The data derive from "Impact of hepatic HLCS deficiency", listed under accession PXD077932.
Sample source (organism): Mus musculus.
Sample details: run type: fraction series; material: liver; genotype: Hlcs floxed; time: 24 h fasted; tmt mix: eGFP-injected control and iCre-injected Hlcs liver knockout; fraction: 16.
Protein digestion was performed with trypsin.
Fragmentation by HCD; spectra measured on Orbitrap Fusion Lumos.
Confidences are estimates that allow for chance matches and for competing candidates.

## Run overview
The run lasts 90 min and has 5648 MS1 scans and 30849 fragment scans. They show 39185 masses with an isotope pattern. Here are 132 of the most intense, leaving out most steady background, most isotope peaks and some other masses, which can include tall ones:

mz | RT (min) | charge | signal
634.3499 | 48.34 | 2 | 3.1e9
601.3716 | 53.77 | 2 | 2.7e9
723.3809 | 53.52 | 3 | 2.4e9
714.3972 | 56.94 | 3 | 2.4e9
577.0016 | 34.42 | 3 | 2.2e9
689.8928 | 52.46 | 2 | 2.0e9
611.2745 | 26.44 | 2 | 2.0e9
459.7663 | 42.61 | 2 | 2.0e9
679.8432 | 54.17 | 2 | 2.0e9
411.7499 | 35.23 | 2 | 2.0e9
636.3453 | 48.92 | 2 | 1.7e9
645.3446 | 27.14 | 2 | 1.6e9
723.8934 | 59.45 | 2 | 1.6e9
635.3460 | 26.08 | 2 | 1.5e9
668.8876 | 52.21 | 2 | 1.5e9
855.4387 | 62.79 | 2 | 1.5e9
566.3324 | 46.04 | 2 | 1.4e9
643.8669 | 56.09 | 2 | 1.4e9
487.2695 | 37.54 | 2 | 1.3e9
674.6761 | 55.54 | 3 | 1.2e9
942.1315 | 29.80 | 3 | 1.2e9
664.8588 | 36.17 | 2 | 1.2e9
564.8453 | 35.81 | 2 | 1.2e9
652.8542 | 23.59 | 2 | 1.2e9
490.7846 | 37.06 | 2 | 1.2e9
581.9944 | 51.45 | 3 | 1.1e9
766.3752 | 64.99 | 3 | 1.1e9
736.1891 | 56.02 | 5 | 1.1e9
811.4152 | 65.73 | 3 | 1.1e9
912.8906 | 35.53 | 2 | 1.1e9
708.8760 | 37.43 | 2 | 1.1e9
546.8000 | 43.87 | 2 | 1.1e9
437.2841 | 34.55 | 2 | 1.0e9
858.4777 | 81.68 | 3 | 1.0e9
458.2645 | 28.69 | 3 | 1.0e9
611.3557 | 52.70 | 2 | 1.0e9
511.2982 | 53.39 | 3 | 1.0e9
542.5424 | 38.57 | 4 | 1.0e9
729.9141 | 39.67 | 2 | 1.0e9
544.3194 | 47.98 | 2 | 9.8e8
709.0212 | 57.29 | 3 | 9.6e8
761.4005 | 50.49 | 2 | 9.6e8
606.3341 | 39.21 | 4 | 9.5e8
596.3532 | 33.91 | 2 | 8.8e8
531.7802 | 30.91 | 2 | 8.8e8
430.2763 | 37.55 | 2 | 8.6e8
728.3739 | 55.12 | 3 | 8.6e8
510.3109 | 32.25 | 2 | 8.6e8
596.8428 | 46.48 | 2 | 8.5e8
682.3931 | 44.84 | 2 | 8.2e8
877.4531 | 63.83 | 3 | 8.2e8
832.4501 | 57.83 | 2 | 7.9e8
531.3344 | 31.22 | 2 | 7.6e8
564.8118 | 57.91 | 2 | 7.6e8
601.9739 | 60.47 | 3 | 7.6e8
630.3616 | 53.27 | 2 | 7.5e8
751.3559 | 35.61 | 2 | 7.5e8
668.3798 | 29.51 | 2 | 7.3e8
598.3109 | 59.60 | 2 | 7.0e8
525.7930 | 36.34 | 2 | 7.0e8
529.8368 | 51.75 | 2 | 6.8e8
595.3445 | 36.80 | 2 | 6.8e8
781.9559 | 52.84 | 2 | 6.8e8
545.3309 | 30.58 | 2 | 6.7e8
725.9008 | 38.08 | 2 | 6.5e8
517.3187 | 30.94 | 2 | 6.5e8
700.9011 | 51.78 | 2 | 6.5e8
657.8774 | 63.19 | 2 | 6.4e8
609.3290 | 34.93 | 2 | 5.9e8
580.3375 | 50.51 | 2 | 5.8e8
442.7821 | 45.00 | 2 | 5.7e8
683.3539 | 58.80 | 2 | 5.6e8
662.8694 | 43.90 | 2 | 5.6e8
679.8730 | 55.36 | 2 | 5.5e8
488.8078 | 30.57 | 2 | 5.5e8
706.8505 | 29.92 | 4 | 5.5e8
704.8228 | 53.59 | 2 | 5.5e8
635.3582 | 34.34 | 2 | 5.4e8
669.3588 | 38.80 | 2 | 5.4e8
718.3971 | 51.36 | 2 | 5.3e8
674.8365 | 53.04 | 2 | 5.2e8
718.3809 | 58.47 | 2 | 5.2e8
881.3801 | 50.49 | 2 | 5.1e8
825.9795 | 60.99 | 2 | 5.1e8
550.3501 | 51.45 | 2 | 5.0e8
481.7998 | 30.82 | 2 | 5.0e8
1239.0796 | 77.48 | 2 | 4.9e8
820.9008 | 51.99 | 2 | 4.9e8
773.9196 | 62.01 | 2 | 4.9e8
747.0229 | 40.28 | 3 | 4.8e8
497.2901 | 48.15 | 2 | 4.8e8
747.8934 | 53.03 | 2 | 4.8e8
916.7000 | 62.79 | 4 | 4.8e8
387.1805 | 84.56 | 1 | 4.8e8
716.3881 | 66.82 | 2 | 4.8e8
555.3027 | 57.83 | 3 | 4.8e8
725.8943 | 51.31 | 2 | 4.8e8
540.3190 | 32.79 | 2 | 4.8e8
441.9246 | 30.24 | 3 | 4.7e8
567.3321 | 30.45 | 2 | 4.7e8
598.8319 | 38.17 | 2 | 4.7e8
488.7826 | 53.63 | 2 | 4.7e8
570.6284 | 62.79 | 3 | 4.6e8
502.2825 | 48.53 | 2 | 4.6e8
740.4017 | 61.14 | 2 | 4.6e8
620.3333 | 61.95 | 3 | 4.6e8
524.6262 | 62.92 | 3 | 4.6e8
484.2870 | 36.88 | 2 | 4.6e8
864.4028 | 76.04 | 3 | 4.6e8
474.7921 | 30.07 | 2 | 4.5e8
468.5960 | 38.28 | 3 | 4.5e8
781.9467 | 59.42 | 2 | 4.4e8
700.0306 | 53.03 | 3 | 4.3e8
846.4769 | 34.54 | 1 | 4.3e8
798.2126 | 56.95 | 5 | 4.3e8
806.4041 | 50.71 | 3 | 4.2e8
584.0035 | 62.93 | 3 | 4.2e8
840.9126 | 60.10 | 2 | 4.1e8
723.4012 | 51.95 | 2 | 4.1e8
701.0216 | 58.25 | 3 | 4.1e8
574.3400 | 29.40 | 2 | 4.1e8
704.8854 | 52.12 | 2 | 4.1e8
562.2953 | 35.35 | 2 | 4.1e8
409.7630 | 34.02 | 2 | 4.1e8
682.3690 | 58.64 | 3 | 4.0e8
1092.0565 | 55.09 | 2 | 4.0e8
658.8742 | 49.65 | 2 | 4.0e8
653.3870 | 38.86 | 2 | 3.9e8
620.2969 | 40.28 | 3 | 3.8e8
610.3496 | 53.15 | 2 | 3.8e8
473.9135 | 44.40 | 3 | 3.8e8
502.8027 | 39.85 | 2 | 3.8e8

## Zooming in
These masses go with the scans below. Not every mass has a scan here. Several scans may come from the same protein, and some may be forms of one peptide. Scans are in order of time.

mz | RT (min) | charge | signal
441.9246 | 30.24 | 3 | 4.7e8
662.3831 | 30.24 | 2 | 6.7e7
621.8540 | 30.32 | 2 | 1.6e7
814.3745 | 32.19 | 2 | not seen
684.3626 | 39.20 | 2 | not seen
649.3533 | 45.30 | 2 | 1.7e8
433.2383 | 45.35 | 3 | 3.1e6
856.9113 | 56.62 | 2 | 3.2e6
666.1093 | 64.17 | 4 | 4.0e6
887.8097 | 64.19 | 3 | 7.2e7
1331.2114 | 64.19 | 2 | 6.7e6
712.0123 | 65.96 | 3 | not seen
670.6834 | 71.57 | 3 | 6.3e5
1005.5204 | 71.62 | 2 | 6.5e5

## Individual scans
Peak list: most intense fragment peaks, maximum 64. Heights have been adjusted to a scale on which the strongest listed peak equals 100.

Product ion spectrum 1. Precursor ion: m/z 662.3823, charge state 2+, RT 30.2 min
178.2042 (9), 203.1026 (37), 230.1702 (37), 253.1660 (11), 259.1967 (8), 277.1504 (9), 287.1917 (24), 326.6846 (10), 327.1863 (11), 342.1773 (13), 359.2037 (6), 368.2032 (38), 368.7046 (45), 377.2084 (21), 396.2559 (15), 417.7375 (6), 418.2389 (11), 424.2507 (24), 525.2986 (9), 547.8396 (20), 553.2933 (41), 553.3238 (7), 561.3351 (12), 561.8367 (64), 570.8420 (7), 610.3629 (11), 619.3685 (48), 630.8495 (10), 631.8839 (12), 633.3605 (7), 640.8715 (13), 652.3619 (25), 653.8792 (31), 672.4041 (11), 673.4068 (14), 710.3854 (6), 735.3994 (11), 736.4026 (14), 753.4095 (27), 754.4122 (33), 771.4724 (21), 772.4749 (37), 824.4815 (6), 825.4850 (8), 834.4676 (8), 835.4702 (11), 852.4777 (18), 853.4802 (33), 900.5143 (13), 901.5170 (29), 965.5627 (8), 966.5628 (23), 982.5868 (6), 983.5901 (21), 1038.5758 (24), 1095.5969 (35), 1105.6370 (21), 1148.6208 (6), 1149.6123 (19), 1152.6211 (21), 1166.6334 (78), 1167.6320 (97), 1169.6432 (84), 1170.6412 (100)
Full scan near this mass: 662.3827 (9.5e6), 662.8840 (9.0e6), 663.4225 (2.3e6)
Top hit: [TMT6plex]-GHEVTVLRPS (0.99)
From: UDP-glucuronosyltransferase 2B17 (Ugt2b17, P17717)
Annotated peaks: y(2) at 203.1026; intact tag at 230.1702; a(1) at 259.1967; b(1) at 287.1917; y(3)-NH3 at 342.1773; y(3) at 359.2037; b(5)-H2O^2 at 368.2032; b(5)^2 at 377.2084; a(2) at 396.2559; b(6)-H2O^2 at 417.7375; b(2) at 424.2507; a(3) at 525.2986; b(3) at 553.2933; b(8)^2 at 561.3351; b(4) at 652.3619; y(6) at 672.4041; b(5)-H2O at 735.3994; b(5) at 753.4095; y(7) at 771.4724; a(6) at 824.4815; b(6)-H2O at 834.4676; b(6) at 852.4777; y(8) at 900.5143; b(7) at 965.5627

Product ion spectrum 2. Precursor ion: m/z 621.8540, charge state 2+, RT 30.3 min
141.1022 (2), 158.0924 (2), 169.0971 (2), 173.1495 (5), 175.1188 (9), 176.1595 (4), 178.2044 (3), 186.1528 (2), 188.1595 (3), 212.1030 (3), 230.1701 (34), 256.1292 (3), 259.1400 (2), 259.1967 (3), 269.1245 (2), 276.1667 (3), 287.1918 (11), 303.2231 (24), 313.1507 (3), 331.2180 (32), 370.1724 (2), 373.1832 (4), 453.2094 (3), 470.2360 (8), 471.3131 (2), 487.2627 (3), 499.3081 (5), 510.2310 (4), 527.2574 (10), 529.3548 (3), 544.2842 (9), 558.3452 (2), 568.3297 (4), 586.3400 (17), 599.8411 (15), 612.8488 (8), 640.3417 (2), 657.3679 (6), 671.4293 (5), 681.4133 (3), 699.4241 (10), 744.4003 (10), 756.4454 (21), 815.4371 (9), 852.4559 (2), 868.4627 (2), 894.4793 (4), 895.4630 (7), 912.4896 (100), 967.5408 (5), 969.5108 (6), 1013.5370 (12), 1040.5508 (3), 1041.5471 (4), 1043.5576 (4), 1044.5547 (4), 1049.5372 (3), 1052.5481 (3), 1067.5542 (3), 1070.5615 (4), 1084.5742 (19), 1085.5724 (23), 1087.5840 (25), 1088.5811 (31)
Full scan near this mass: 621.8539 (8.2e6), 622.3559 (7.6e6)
Top hit: [TMT6plex]-TPASLGPNTR (0.99)
From: a variant or close relative of UDP-glucuronosyltransferase 2B17 (Ugt2b17, P17717)
Annotated peaks: internal-PA-CO at 141.1022; y(1)-NH3 at 158.0924; internal-PA at 169.0971; y(1) at 175.1188; internal-PN at 212.1030; intact tag at 230.1701; internal-PAS at 256.1292; y(2)-NH3 at 259.1400; internal-GPN at 269.1245; y(2) at 276.1667; a(1) at 303.2231; internal-PNT at 313.1507; b(1) at 331.2180; internal-GPNT at 370.1724; y(3)-NH3 at 373.1832; y(4)-NH3 at 470.2360; a(3) at 471.3131; y(4) at 487.2627; b(3) at 499.3081; y(5)-NH3 at 527.2574; y(5) at 544.2842; a(4) at 558.3452; b(4)-H2O at 568.3297; b(4) at 586.3400; precursor-H2O^2 at 612.8488; y(6)-NH3 at 640.3417; y(6) at 657.3679; a(5) at 671.4293; b(5)-H2O at 681.4133; b(5) at 699.4241; y(7) at 744.4003; b(6) at 756.4454; y(8) at 815.4371; y(9)-H2O at 894.4793; y(9)-NH3 at 895.4630; y(9) at 912.4896; b(8) at 967.5408

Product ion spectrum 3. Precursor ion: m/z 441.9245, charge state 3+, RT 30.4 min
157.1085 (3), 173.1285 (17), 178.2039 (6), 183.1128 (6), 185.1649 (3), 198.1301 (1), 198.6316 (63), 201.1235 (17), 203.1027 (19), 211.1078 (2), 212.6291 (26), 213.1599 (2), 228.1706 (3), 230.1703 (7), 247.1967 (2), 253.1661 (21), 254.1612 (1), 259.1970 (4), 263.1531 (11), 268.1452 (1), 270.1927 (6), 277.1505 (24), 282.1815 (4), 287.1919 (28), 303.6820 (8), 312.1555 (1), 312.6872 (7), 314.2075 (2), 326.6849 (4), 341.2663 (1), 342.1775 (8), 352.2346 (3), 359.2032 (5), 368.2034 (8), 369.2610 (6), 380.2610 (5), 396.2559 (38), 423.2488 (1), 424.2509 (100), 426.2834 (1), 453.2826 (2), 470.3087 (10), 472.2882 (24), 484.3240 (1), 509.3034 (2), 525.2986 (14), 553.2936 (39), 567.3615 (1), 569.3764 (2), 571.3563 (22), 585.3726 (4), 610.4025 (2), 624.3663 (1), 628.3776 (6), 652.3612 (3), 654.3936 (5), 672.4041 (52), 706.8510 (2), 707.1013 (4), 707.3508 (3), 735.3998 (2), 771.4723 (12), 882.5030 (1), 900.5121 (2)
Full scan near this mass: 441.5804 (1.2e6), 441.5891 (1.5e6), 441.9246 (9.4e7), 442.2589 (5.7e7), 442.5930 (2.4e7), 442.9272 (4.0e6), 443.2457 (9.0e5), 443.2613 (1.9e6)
Same neutral mass as scan 1, at another charge and at about the same time. The peaks in common include scan 1's b(2), b(3), b(4), y(2), y(3), y(6), y(7) and y(8).
Top hit: [TMT6plex]-GHEVTVLRPS (0.99)
From: UDP-glucuronosyltransferase 2B17 (Ugt2b17, P17717)
Annotated peaks: internal-VT-CO at 173.1285; internal-VT-H2O at 183.1128; internal-VL-CO at 185.1649; internal-VT at 201.1235; y(2) at 203.1027; b(2)^2 at 212.6291; internal-VL at 213.1599; intact tag at 230.1703; internal-RP at 254.1612; a(1) at 259.1970; b(3)-H2O^2 at 268.1452; internal-LR at 270.1927; b(3)^2 at 277.1505; b(1) at 287.1919; internal-TVL at 314.2075; b(4)^2 at 326.6849; y(3)-NH3 at 342.1775; y(3) at 359.2032; b(5)-H2O^2 at 368.2034; internal-VLR at 369.2610; a(2) at 396.2559; b(2) at 424.2509; internal-TVLR at 470.3087; y(4) at 472.2882; a(3) at 525.2986; b(3) at 553.2936; y(5) at 571.3563; a(4) at 624.3663; b(4) at 652.3612; y(6)-H2O at 654.3936; y(6) at 672.4041; b(5)-H2O at 735.3998; y(7) at 771.4723; y(8)-H2O at 882.5030; y(8) at 900.5121

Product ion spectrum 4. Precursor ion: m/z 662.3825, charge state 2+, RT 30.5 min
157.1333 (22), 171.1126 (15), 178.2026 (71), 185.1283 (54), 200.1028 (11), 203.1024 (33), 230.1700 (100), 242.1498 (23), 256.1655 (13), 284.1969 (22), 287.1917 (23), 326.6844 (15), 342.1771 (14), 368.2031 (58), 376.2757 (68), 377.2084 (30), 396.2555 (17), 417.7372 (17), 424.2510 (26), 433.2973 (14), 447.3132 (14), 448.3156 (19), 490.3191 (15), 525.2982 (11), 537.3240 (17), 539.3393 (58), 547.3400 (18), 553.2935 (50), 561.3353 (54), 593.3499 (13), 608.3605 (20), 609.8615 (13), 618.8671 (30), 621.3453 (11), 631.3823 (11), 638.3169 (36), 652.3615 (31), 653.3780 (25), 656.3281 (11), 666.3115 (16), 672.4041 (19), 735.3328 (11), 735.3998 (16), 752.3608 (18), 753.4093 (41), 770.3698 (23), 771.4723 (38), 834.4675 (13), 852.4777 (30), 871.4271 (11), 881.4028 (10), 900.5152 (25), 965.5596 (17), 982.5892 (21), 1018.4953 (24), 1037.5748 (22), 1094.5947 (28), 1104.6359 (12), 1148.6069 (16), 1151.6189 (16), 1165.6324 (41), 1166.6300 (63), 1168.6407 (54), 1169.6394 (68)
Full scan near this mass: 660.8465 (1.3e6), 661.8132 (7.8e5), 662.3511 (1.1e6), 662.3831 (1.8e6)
Same precursor as scan 1 and at about the same time. Shared peaks include that scan's b(5)^2, b(6), b(7), b(8)^2, y(2), y(6), y(7) and y(8).
Top hit: [TMT6plex]-GHEVTVLRPS (0.99)
From: UDP-glucuronosyltransferase 2B17 (Ugt2b17, P17717)
Annotated peaks: y(2) at 203.1024; intact tag at 230.1700; b(1) at 287.1917; y(3)-NH3 at 342.1771; b(5)-H2O^2 at 368.2031; b(5)^2 at 377.2084; a(2) at 396.2555; b(6)-H2O^2 at 417.7372; b(2) at 424.2510; a(3) at 525.2982; b(3) at 553.2935; b(8)^2 at 561.3353; b(9)^2 at 609.8615; b(4) at 652.3615; precursor-H2O^2 at 653.3780; y(6) at 672.4041; b(5)-H2O at 735.3998; b(5) at 753.4093; y(7) at 771.4723; b(6)-H2O at 834.4675; b(6) at 852.4777; y(8) at 900.5152; b(7) at 965.5596; y(9) at 1037.5748; b(8)-NH3 at 1104.6359

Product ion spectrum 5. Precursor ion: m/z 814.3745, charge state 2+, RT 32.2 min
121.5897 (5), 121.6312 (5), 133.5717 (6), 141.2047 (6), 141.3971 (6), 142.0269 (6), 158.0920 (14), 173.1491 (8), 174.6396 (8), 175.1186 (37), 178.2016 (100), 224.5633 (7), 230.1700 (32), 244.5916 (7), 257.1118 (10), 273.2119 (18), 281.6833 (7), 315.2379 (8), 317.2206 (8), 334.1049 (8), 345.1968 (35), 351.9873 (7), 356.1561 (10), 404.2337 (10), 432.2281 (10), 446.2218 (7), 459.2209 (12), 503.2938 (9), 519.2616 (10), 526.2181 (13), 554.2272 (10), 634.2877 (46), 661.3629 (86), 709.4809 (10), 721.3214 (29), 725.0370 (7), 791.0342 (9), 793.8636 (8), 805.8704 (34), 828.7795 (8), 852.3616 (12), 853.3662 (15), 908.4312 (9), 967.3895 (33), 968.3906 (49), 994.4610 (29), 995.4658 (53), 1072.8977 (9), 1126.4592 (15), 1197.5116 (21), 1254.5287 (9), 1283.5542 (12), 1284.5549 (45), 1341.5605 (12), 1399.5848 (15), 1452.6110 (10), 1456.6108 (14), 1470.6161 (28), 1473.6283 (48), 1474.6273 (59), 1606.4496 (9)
Top hit: [TMT6plex]-DSSDSMDTGAGSIR (0.99)
From: ATPase inhibitor, mitochondrial (Atp5if1, O35143)
Annotated peaks: y(1)-NH3 at 158.0920; y(1) at 175.1186; intact tag at 230.1700; internal-DSM at 334.1049; b(1) at 345.1968; a(2) at 404.2337; b(2) at 432.2281; y(5) at 503.2938; b(3) at 519.2616; b(4) at 634.2877; y(7) at 661.3629; b(5) at 721.3214; b(6) at 852.3616; b(7) at 967.3895; y(10) at 994.4610; y(13) at 1283.5542

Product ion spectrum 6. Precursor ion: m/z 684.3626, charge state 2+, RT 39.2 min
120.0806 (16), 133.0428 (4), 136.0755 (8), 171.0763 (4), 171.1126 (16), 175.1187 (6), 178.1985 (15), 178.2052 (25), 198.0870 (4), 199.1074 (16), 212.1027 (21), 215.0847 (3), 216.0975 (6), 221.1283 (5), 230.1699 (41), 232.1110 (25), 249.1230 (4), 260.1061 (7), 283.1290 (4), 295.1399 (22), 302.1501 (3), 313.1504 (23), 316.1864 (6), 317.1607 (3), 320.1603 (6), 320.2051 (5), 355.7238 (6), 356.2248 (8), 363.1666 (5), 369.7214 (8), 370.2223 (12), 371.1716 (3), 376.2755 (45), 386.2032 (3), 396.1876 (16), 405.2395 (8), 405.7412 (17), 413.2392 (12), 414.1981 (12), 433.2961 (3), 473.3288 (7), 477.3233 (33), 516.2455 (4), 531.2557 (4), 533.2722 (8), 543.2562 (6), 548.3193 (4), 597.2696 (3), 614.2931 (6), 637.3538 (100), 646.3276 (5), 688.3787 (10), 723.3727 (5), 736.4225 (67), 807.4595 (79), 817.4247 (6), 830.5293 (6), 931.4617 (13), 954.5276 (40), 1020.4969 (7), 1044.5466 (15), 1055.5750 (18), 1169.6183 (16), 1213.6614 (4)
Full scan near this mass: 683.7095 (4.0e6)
Top hit: TPNTFAVC[Carbamidomethyl]TK[TMT6plex] (0.99)
From: Kinesin-like protein KIF1B (Kif1b, Q60575)
Annotated peaks: immonium F at 120.0806; immonium C(cam) at 133.0428; a(2) at 171.1126; internal-NT-H2O at 198.0870; b(2) at 199.1074; internal-PN at 212.1027; internal-NT at 216.0975; internal-TF-CO at 221.1283; intact tag at 230.1699; internal-VC[Carbamidomethyl]-CO at 232.1110; internal-TF at 249.1230; internal-VC[Carbamidomethyl] at 260.1061; b(3)-H2O at 295.1399; internal-TFA-H2O at 302.1501; b(3) at 313.1504; internal-TFA at 320.1603; internal-NTF at 363.1666; y(1) at 376.2755; a(4) at 386.2032; b(4)-H2O at 396.1876; b(4) at 414.1981; y(2) at 477.3233; internal-PNTFA at 531.2557; b(5)-H2O at 543.2562; b(6)-H2O at 614.2931; y(3) at 637.3538; y(4) at 736.4225; y(5) at 807.4595; y(6) at 954.5276; y(7) at 1055.5750; y(8) at 1169.6183

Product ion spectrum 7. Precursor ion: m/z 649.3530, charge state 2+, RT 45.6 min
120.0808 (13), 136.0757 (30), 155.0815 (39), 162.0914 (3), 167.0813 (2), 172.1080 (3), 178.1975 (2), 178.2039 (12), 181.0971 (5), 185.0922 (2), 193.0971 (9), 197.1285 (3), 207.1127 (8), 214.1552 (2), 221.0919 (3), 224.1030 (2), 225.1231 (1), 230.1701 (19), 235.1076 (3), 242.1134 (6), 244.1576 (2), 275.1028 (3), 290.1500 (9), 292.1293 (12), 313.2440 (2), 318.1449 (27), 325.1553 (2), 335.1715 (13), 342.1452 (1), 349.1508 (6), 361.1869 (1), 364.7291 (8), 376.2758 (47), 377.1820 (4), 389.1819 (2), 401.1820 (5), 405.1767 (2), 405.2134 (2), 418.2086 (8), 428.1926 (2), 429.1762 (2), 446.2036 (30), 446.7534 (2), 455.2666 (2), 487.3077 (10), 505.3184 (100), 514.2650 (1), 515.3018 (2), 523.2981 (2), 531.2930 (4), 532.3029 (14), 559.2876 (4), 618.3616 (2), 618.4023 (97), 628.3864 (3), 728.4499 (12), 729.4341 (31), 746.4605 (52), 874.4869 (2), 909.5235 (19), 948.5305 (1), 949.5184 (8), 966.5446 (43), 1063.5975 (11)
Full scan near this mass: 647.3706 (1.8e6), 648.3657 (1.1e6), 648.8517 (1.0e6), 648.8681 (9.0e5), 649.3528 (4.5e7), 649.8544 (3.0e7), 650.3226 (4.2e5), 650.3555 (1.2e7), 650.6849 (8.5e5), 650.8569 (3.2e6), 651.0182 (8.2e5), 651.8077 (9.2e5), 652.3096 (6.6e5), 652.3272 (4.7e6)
Top hit: FSPGYQIEK[TMT6plex] (0.99)
From: UDP-glucuronosyltransferase 2B17 (Ugt2b17, P17717)
Annotated peaks: immonium F at 120.0808; immonium Y at 136.0757; internal-PG at 155.0815; internal-SP-H2O at 167.0813; internal-SP at 185.0922; internal-GY-CO at 193.0971; a(2) at 207.1127; internal-GY at 221.0919; internal-SPG-H2O at 224.1030; intact tag at 230.1701; b(2) at 235.1076; internal-SPG at 242.1134; internal-YQ at 292.1293; internal-PGY at 318.1449; internal-GYQ at 349.1508; a(4) at 361.1869; y(4)-H2O^2 at 364.7291; y(1) at 376.2758; b(4) at 389.1819; internal-SPGY at 405.1767; internal-YQI at 405.2134; internal-PGYQ at 446.2036; y(5)-NH3^2 at 446.7534; y(5)^2 at 455.2666; y(2)-H2O at 487.3077; y(2) at 505.3184; y(7)-H2O^2 at 523.2981; y(7)^2 at 532.3029; internal-PGYQI at 559.2876; y(3) at 618.4023; y(4)-H2O at 728.4499; y(4)-NH3 at 729.4341; y(4) at 746.4605; y(5) at 909.5235; y(6)-H2O at 948.5305; y(6)-NH3 at 949.5184; y(6) at 966.5446; y(7) at 1063.5975

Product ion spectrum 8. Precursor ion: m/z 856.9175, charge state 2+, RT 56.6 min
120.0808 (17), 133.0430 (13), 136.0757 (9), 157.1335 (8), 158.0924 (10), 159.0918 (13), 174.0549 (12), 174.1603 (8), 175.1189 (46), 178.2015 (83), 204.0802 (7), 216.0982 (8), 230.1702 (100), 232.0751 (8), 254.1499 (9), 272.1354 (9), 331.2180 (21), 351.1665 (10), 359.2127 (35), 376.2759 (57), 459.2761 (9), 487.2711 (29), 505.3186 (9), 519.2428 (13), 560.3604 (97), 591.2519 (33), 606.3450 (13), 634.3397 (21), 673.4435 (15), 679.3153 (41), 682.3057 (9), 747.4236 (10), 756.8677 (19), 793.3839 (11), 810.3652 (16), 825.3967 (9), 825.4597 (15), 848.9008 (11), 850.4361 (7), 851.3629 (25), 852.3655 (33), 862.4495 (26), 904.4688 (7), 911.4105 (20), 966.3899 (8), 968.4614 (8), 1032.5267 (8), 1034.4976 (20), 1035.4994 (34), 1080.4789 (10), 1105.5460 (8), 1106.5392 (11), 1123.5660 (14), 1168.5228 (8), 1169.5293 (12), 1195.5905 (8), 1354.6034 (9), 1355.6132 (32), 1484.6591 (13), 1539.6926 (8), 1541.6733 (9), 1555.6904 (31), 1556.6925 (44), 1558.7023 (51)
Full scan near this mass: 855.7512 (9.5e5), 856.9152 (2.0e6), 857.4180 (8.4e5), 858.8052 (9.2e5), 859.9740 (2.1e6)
Top hit: [TMT6plex]-EC[Carbamidomethyl]YQTWAQLER (0.99)
From: Peroxisomal sarcosine oxidase (Pipox, Q9D826)
Annotated peaks: immonium C(cam) at 133.0430; immonium Y at 136.0757; y(1)-NH3 at 158.0924; immonium W at 159.0918; y(1) at 175.1189; intact tag at 230.1702; a(1) at 331.2180; b(1) at 359.2127; b(2) at 519.2428; b(3) at 682.3057; b(4) at 810.3652; b(5) at 911.4105; b(7) at 1168.5228

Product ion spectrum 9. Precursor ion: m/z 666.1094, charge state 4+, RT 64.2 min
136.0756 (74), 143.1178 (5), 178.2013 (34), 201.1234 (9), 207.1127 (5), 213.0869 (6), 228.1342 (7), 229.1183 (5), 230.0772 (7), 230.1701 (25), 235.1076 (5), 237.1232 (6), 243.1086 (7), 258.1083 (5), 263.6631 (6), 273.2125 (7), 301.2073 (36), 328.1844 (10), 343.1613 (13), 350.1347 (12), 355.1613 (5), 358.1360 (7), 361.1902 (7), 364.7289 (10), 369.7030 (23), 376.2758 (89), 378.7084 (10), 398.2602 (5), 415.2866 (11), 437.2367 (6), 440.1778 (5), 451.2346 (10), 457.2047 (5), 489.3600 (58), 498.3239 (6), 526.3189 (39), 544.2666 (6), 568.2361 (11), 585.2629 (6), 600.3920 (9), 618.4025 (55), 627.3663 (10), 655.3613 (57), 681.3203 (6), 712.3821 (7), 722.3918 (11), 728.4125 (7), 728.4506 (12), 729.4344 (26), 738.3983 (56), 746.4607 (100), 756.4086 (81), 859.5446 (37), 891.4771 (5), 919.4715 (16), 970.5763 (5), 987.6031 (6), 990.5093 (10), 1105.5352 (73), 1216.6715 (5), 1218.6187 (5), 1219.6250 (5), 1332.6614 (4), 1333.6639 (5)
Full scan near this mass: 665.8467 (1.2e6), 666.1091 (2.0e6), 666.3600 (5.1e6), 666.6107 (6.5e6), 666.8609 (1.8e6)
Top hit: [TMT6plex]-APQETYADIGGLDNQIQEIK[TMT6plex] (0.99)
From: 26S proteasome regulatory subunit 4 (Psmc1, P62192)
Annotated peaks: immonium Y at 136.0756; internal-DI-CO at 201.1234; internal-YA-CO at 207.1127; internal-IGG at 228.1342; internal-DI at 229.1183; internal-DN at 230.0772; intact tag at 230.1701; internal-YA at 235.1076; internal-NQ at 243.1086; internal-QE at 258.1083; a(1) at 273.2125; b(1) at 301.2073; internal-LDN at 343.1613; internal-YAD at 350.1347; internal-PQE at 355.1613; internal-DNQ at 358.1360; y(4)-H2O^2 at 364.7289; y(1) at 376.2758; b(2) at 398.2602; y(2) at 489.3600; a(3) at 498.3239; b(3) at 526.3189; y(3)-H2O at 600.3920; y(3) at 618.4025; a(4) at 627.3663; b(4) at 655.3613; a(5) at 728.4125; y(4)-H2O at 728.4506; y(4)-NH3 at 729.4344; b(5)-H2O at 738.3983; y(4) at 746.4607; b(5) at 756.4086; y(5) at 859.5446; a(6) at 891.4771; b(6) at 919.4715; y(6)-NH3 at 970.5763; y(6) at 987.6031; b(7) at 990.5093; b(8) at 1105.5352; y(8) at 1216.6715; b(9) at 1218.6187; b(9) 13C at 1219.6250; b(11) at 1332.6614; b(11) 13C at 1333.6639

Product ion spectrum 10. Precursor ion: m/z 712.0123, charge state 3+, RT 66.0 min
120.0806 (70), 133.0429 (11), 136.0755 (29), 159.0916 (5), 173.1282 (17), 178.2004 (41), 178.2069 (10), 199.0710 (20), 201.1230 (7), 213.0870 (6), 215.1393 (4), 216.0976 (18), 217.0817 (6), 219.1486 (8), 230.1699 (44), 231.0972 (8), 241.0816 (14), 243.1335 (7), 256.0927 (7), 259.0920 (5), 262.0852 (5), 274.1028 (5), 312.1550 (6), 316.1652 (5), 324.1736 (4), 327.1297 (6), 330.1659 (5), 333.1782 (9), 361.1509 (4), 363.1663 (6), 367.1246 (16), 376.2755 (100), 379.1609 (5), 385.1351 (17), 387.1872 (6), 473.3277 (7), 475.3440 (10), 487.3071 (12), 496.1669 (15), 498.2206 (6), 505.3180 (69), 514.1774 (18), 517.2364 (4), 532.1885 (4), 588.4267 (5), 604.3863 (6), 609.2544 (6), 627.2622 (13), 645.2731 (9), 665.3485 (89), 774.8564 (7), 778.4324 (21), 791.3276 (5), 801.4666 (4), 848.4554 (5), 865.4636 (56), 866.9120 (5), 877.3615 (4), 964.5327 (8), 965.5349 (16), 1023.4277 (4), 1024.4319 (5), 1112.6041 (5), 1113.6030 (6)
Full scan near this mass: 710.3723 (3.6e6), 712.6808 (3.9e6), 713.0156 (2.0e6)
Top hit: EEGSELYSQFVSLC[Carbamidomethyl]EK[TMT6plex] (0.99)
From: D-aminoacyl-tRNA deacylase 2 (Dtd2, Q8BHA3)
Annotated peaks: immonium F at 120.0806; immonium C(cam) at 133.0429; immonium Y at 136.0755; internal-SL-CO at 173.1282; internal-SE-H2O at 199.0710; internal-SL at 201.1230; internal-EL-CO at 215.1393; internal-SQ at 216.0976; internal-SE at 217.0817; intact tag at 230.1699; a(2) at 231.0972; b(2)-H2O at 241.0816; internal-EL at 243.1335; internal-EGS-H2O at 256.0927; b(2) at 259.0920; internal-EGS at 274.1028; internal-SEL-H2O at 312.1550; y(3)-H2O^2 at 324.1736; internal-SEL at 330.1659; y(3)^2 at 333.1782; internal-SLC[Carbamidomethyl] at 361.1509; internal-SQF at 363.1663; y(1) at 376.2755; internal-YSQ at 379.1609; b(4)-H2O at 385.1351; internal-GSEL at 387.1872; y(2)-H2O at 487.3071; y(2) at 505.3180; b(5)-H2O at 514.1774; b(5) at 532.1885; b(6)-H2O at 627.2622; b(6) at 645.2731; y(3) at 665.3485; y(4) at 778.4324; y(5) at 865.4636; b(8)-H2O at 877.3615; y(6) at 964.5327; b(9) at 1023.4277; b(9) 13C at 1024.4319

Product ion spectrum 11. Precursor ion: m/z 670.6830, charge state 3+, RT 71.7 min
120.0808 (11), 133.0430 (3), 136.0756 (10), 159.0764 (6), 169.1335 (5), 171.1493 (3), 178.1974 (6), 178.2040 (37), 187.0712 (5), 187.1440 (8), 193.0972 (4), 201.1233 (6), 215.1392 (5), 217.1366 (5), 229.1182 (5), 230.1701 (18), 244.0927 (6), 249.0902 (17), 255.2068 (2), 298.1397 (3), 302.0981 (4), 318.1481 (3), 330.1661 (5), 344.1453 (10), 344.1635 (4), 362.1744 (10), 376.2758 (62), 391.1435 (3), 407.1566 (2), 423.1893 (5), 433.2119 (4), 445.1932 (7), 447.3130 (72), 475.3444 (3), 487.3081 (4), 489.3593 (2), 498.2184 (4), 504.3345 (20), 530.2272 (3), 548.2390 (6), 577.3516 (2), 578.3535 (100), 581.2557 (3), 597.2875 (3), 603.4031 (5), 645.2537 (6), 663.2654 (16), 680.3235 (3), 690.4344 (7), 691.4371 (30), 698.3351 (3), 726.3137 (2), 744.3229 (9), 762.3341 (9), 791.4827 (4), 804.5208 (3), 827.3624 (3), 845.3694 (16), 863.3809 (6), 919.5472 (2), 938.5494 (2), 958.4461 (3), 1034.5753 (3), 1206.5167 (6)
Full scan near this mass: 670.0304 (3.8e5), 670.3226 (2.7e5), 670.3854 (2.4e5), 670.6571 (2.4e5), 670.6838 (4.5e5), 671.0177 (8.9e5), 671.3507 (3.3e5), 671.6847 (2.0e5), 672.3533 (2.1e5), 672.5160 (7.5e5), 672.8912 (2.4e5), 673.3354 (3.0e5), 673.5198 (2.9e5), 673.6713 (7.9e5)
Top hit: M[Oxidation]TLADDVTLDDLIMAK[TMT6plex] (0.99)
From: 26S proteasome regulatory subunit 4 (Psmc1, P62192)
Annotated peaks: internal-AD-CO at 159.0764; internal-AD at 187.0712; internal-TL-CO at 187.1440; internal-VT at 201.1233; internal-TL at 215.1392; internal-LD at 229.1182; intact tag at 230.1701; b(2) at 249.0902; internal-ADD at 302.0981; internal-TLD at 330.1661; internal-LDD at 344.1453; b(3)-H2O at 344.1635; b(3) at 362.1744; y(1) at 376.2758; b(4) at 433.2119; internal-TLDD at 445.1932; y(2) at 447.3130; b(5)-H2O at 530.2272; b(5) at 548.2390; y(3) at 578.3535; b(6)-H2O at 645.2537; b(6) at 663.2654; y(4) at 691.4371; b(7)-CH4SO at 698.3351; b(7)-H2O at 744.3229; b(7) at 762.3341; y(5) at 804.5208; b(8)-H2O at 845.3694; b(8) at 863.3809; y(6) at 919.5472; b(9)-H2O at 958.4461; y(7) at 1034.5753; b(11) at 1206.5167

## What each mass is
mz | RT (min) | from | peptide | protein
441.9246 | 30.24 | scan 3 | [TMT6plex]-GHEVTVLRPS | Ugt2b17
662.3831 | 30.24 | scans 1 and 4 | [TMT6plex]-GHEVTVLRPS | Ugt2b17
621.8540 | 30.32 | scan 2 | [TMT6plex]-TPASLGPNTR | a variant or close relative of Ugt2b17
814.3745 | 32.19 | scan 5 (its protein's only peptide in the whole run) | [TMT6plex]-DSSDSMDTGAGSIR | Atp5if1 (rests on one peptide)
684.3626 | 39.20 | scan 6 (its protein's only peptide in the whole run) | TPNTFAVC[Carbamidomethyl]TK[TMT6plex] | Kif1b (rests on one peptide)
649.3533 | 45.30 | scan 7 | FSPGYQIEK[TMT6plex] | Ugt2b17
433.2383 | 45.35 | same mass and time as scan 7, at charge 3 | FSPGYQIEK[TMT6plex] | Ugt2b17
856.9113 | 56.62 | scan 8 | [TMT6plex]-EC[Carbamidomethyl]YQTWAQLER | Pipox
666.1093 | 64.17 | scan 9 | [TMT6plex]-APQETYADIGGLDNQIQEIK[TMT6plex] | Psmc1
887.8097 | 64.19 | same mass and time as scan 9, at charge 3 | [TMT6plex]-APQETYADIGGLDNQIQEIK[TMT6plex] | Psmc1
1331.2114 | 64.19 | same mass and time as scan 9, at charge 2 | [TMT6plex]-APQETYADIGGLDNQIQEIK[TMT6plex] | Psmc1
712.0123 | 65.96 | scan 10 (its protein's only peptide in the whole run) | EEGSELYSQFVSLC[Carbamidomethyl]EK[TMT6plex] | Dtd2 (rests on one peptide)
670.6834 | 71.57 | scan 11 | M[Oxidation]TLADDVTLDDLIMAK[TMT6plex] | Psmc1
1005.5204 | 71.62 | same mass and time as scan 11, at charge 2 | M[Oxidation]TLADDVTLDDLIMAK[TMT6plex] | Psmc1

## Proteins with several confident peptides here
- Scans 1, 2, 3, 4 and 7: 3 peptides of UDP-glucuronosyltransferase 2B17 (Ugt2b17, P17717) or of its close relatives.
- Scans 9 and 11: 2 peptides of 26S proteasome regulatory subunit 4 (Psmc1, P62192). These scans cover residues 179-198 and 372-387 of its 440 residues.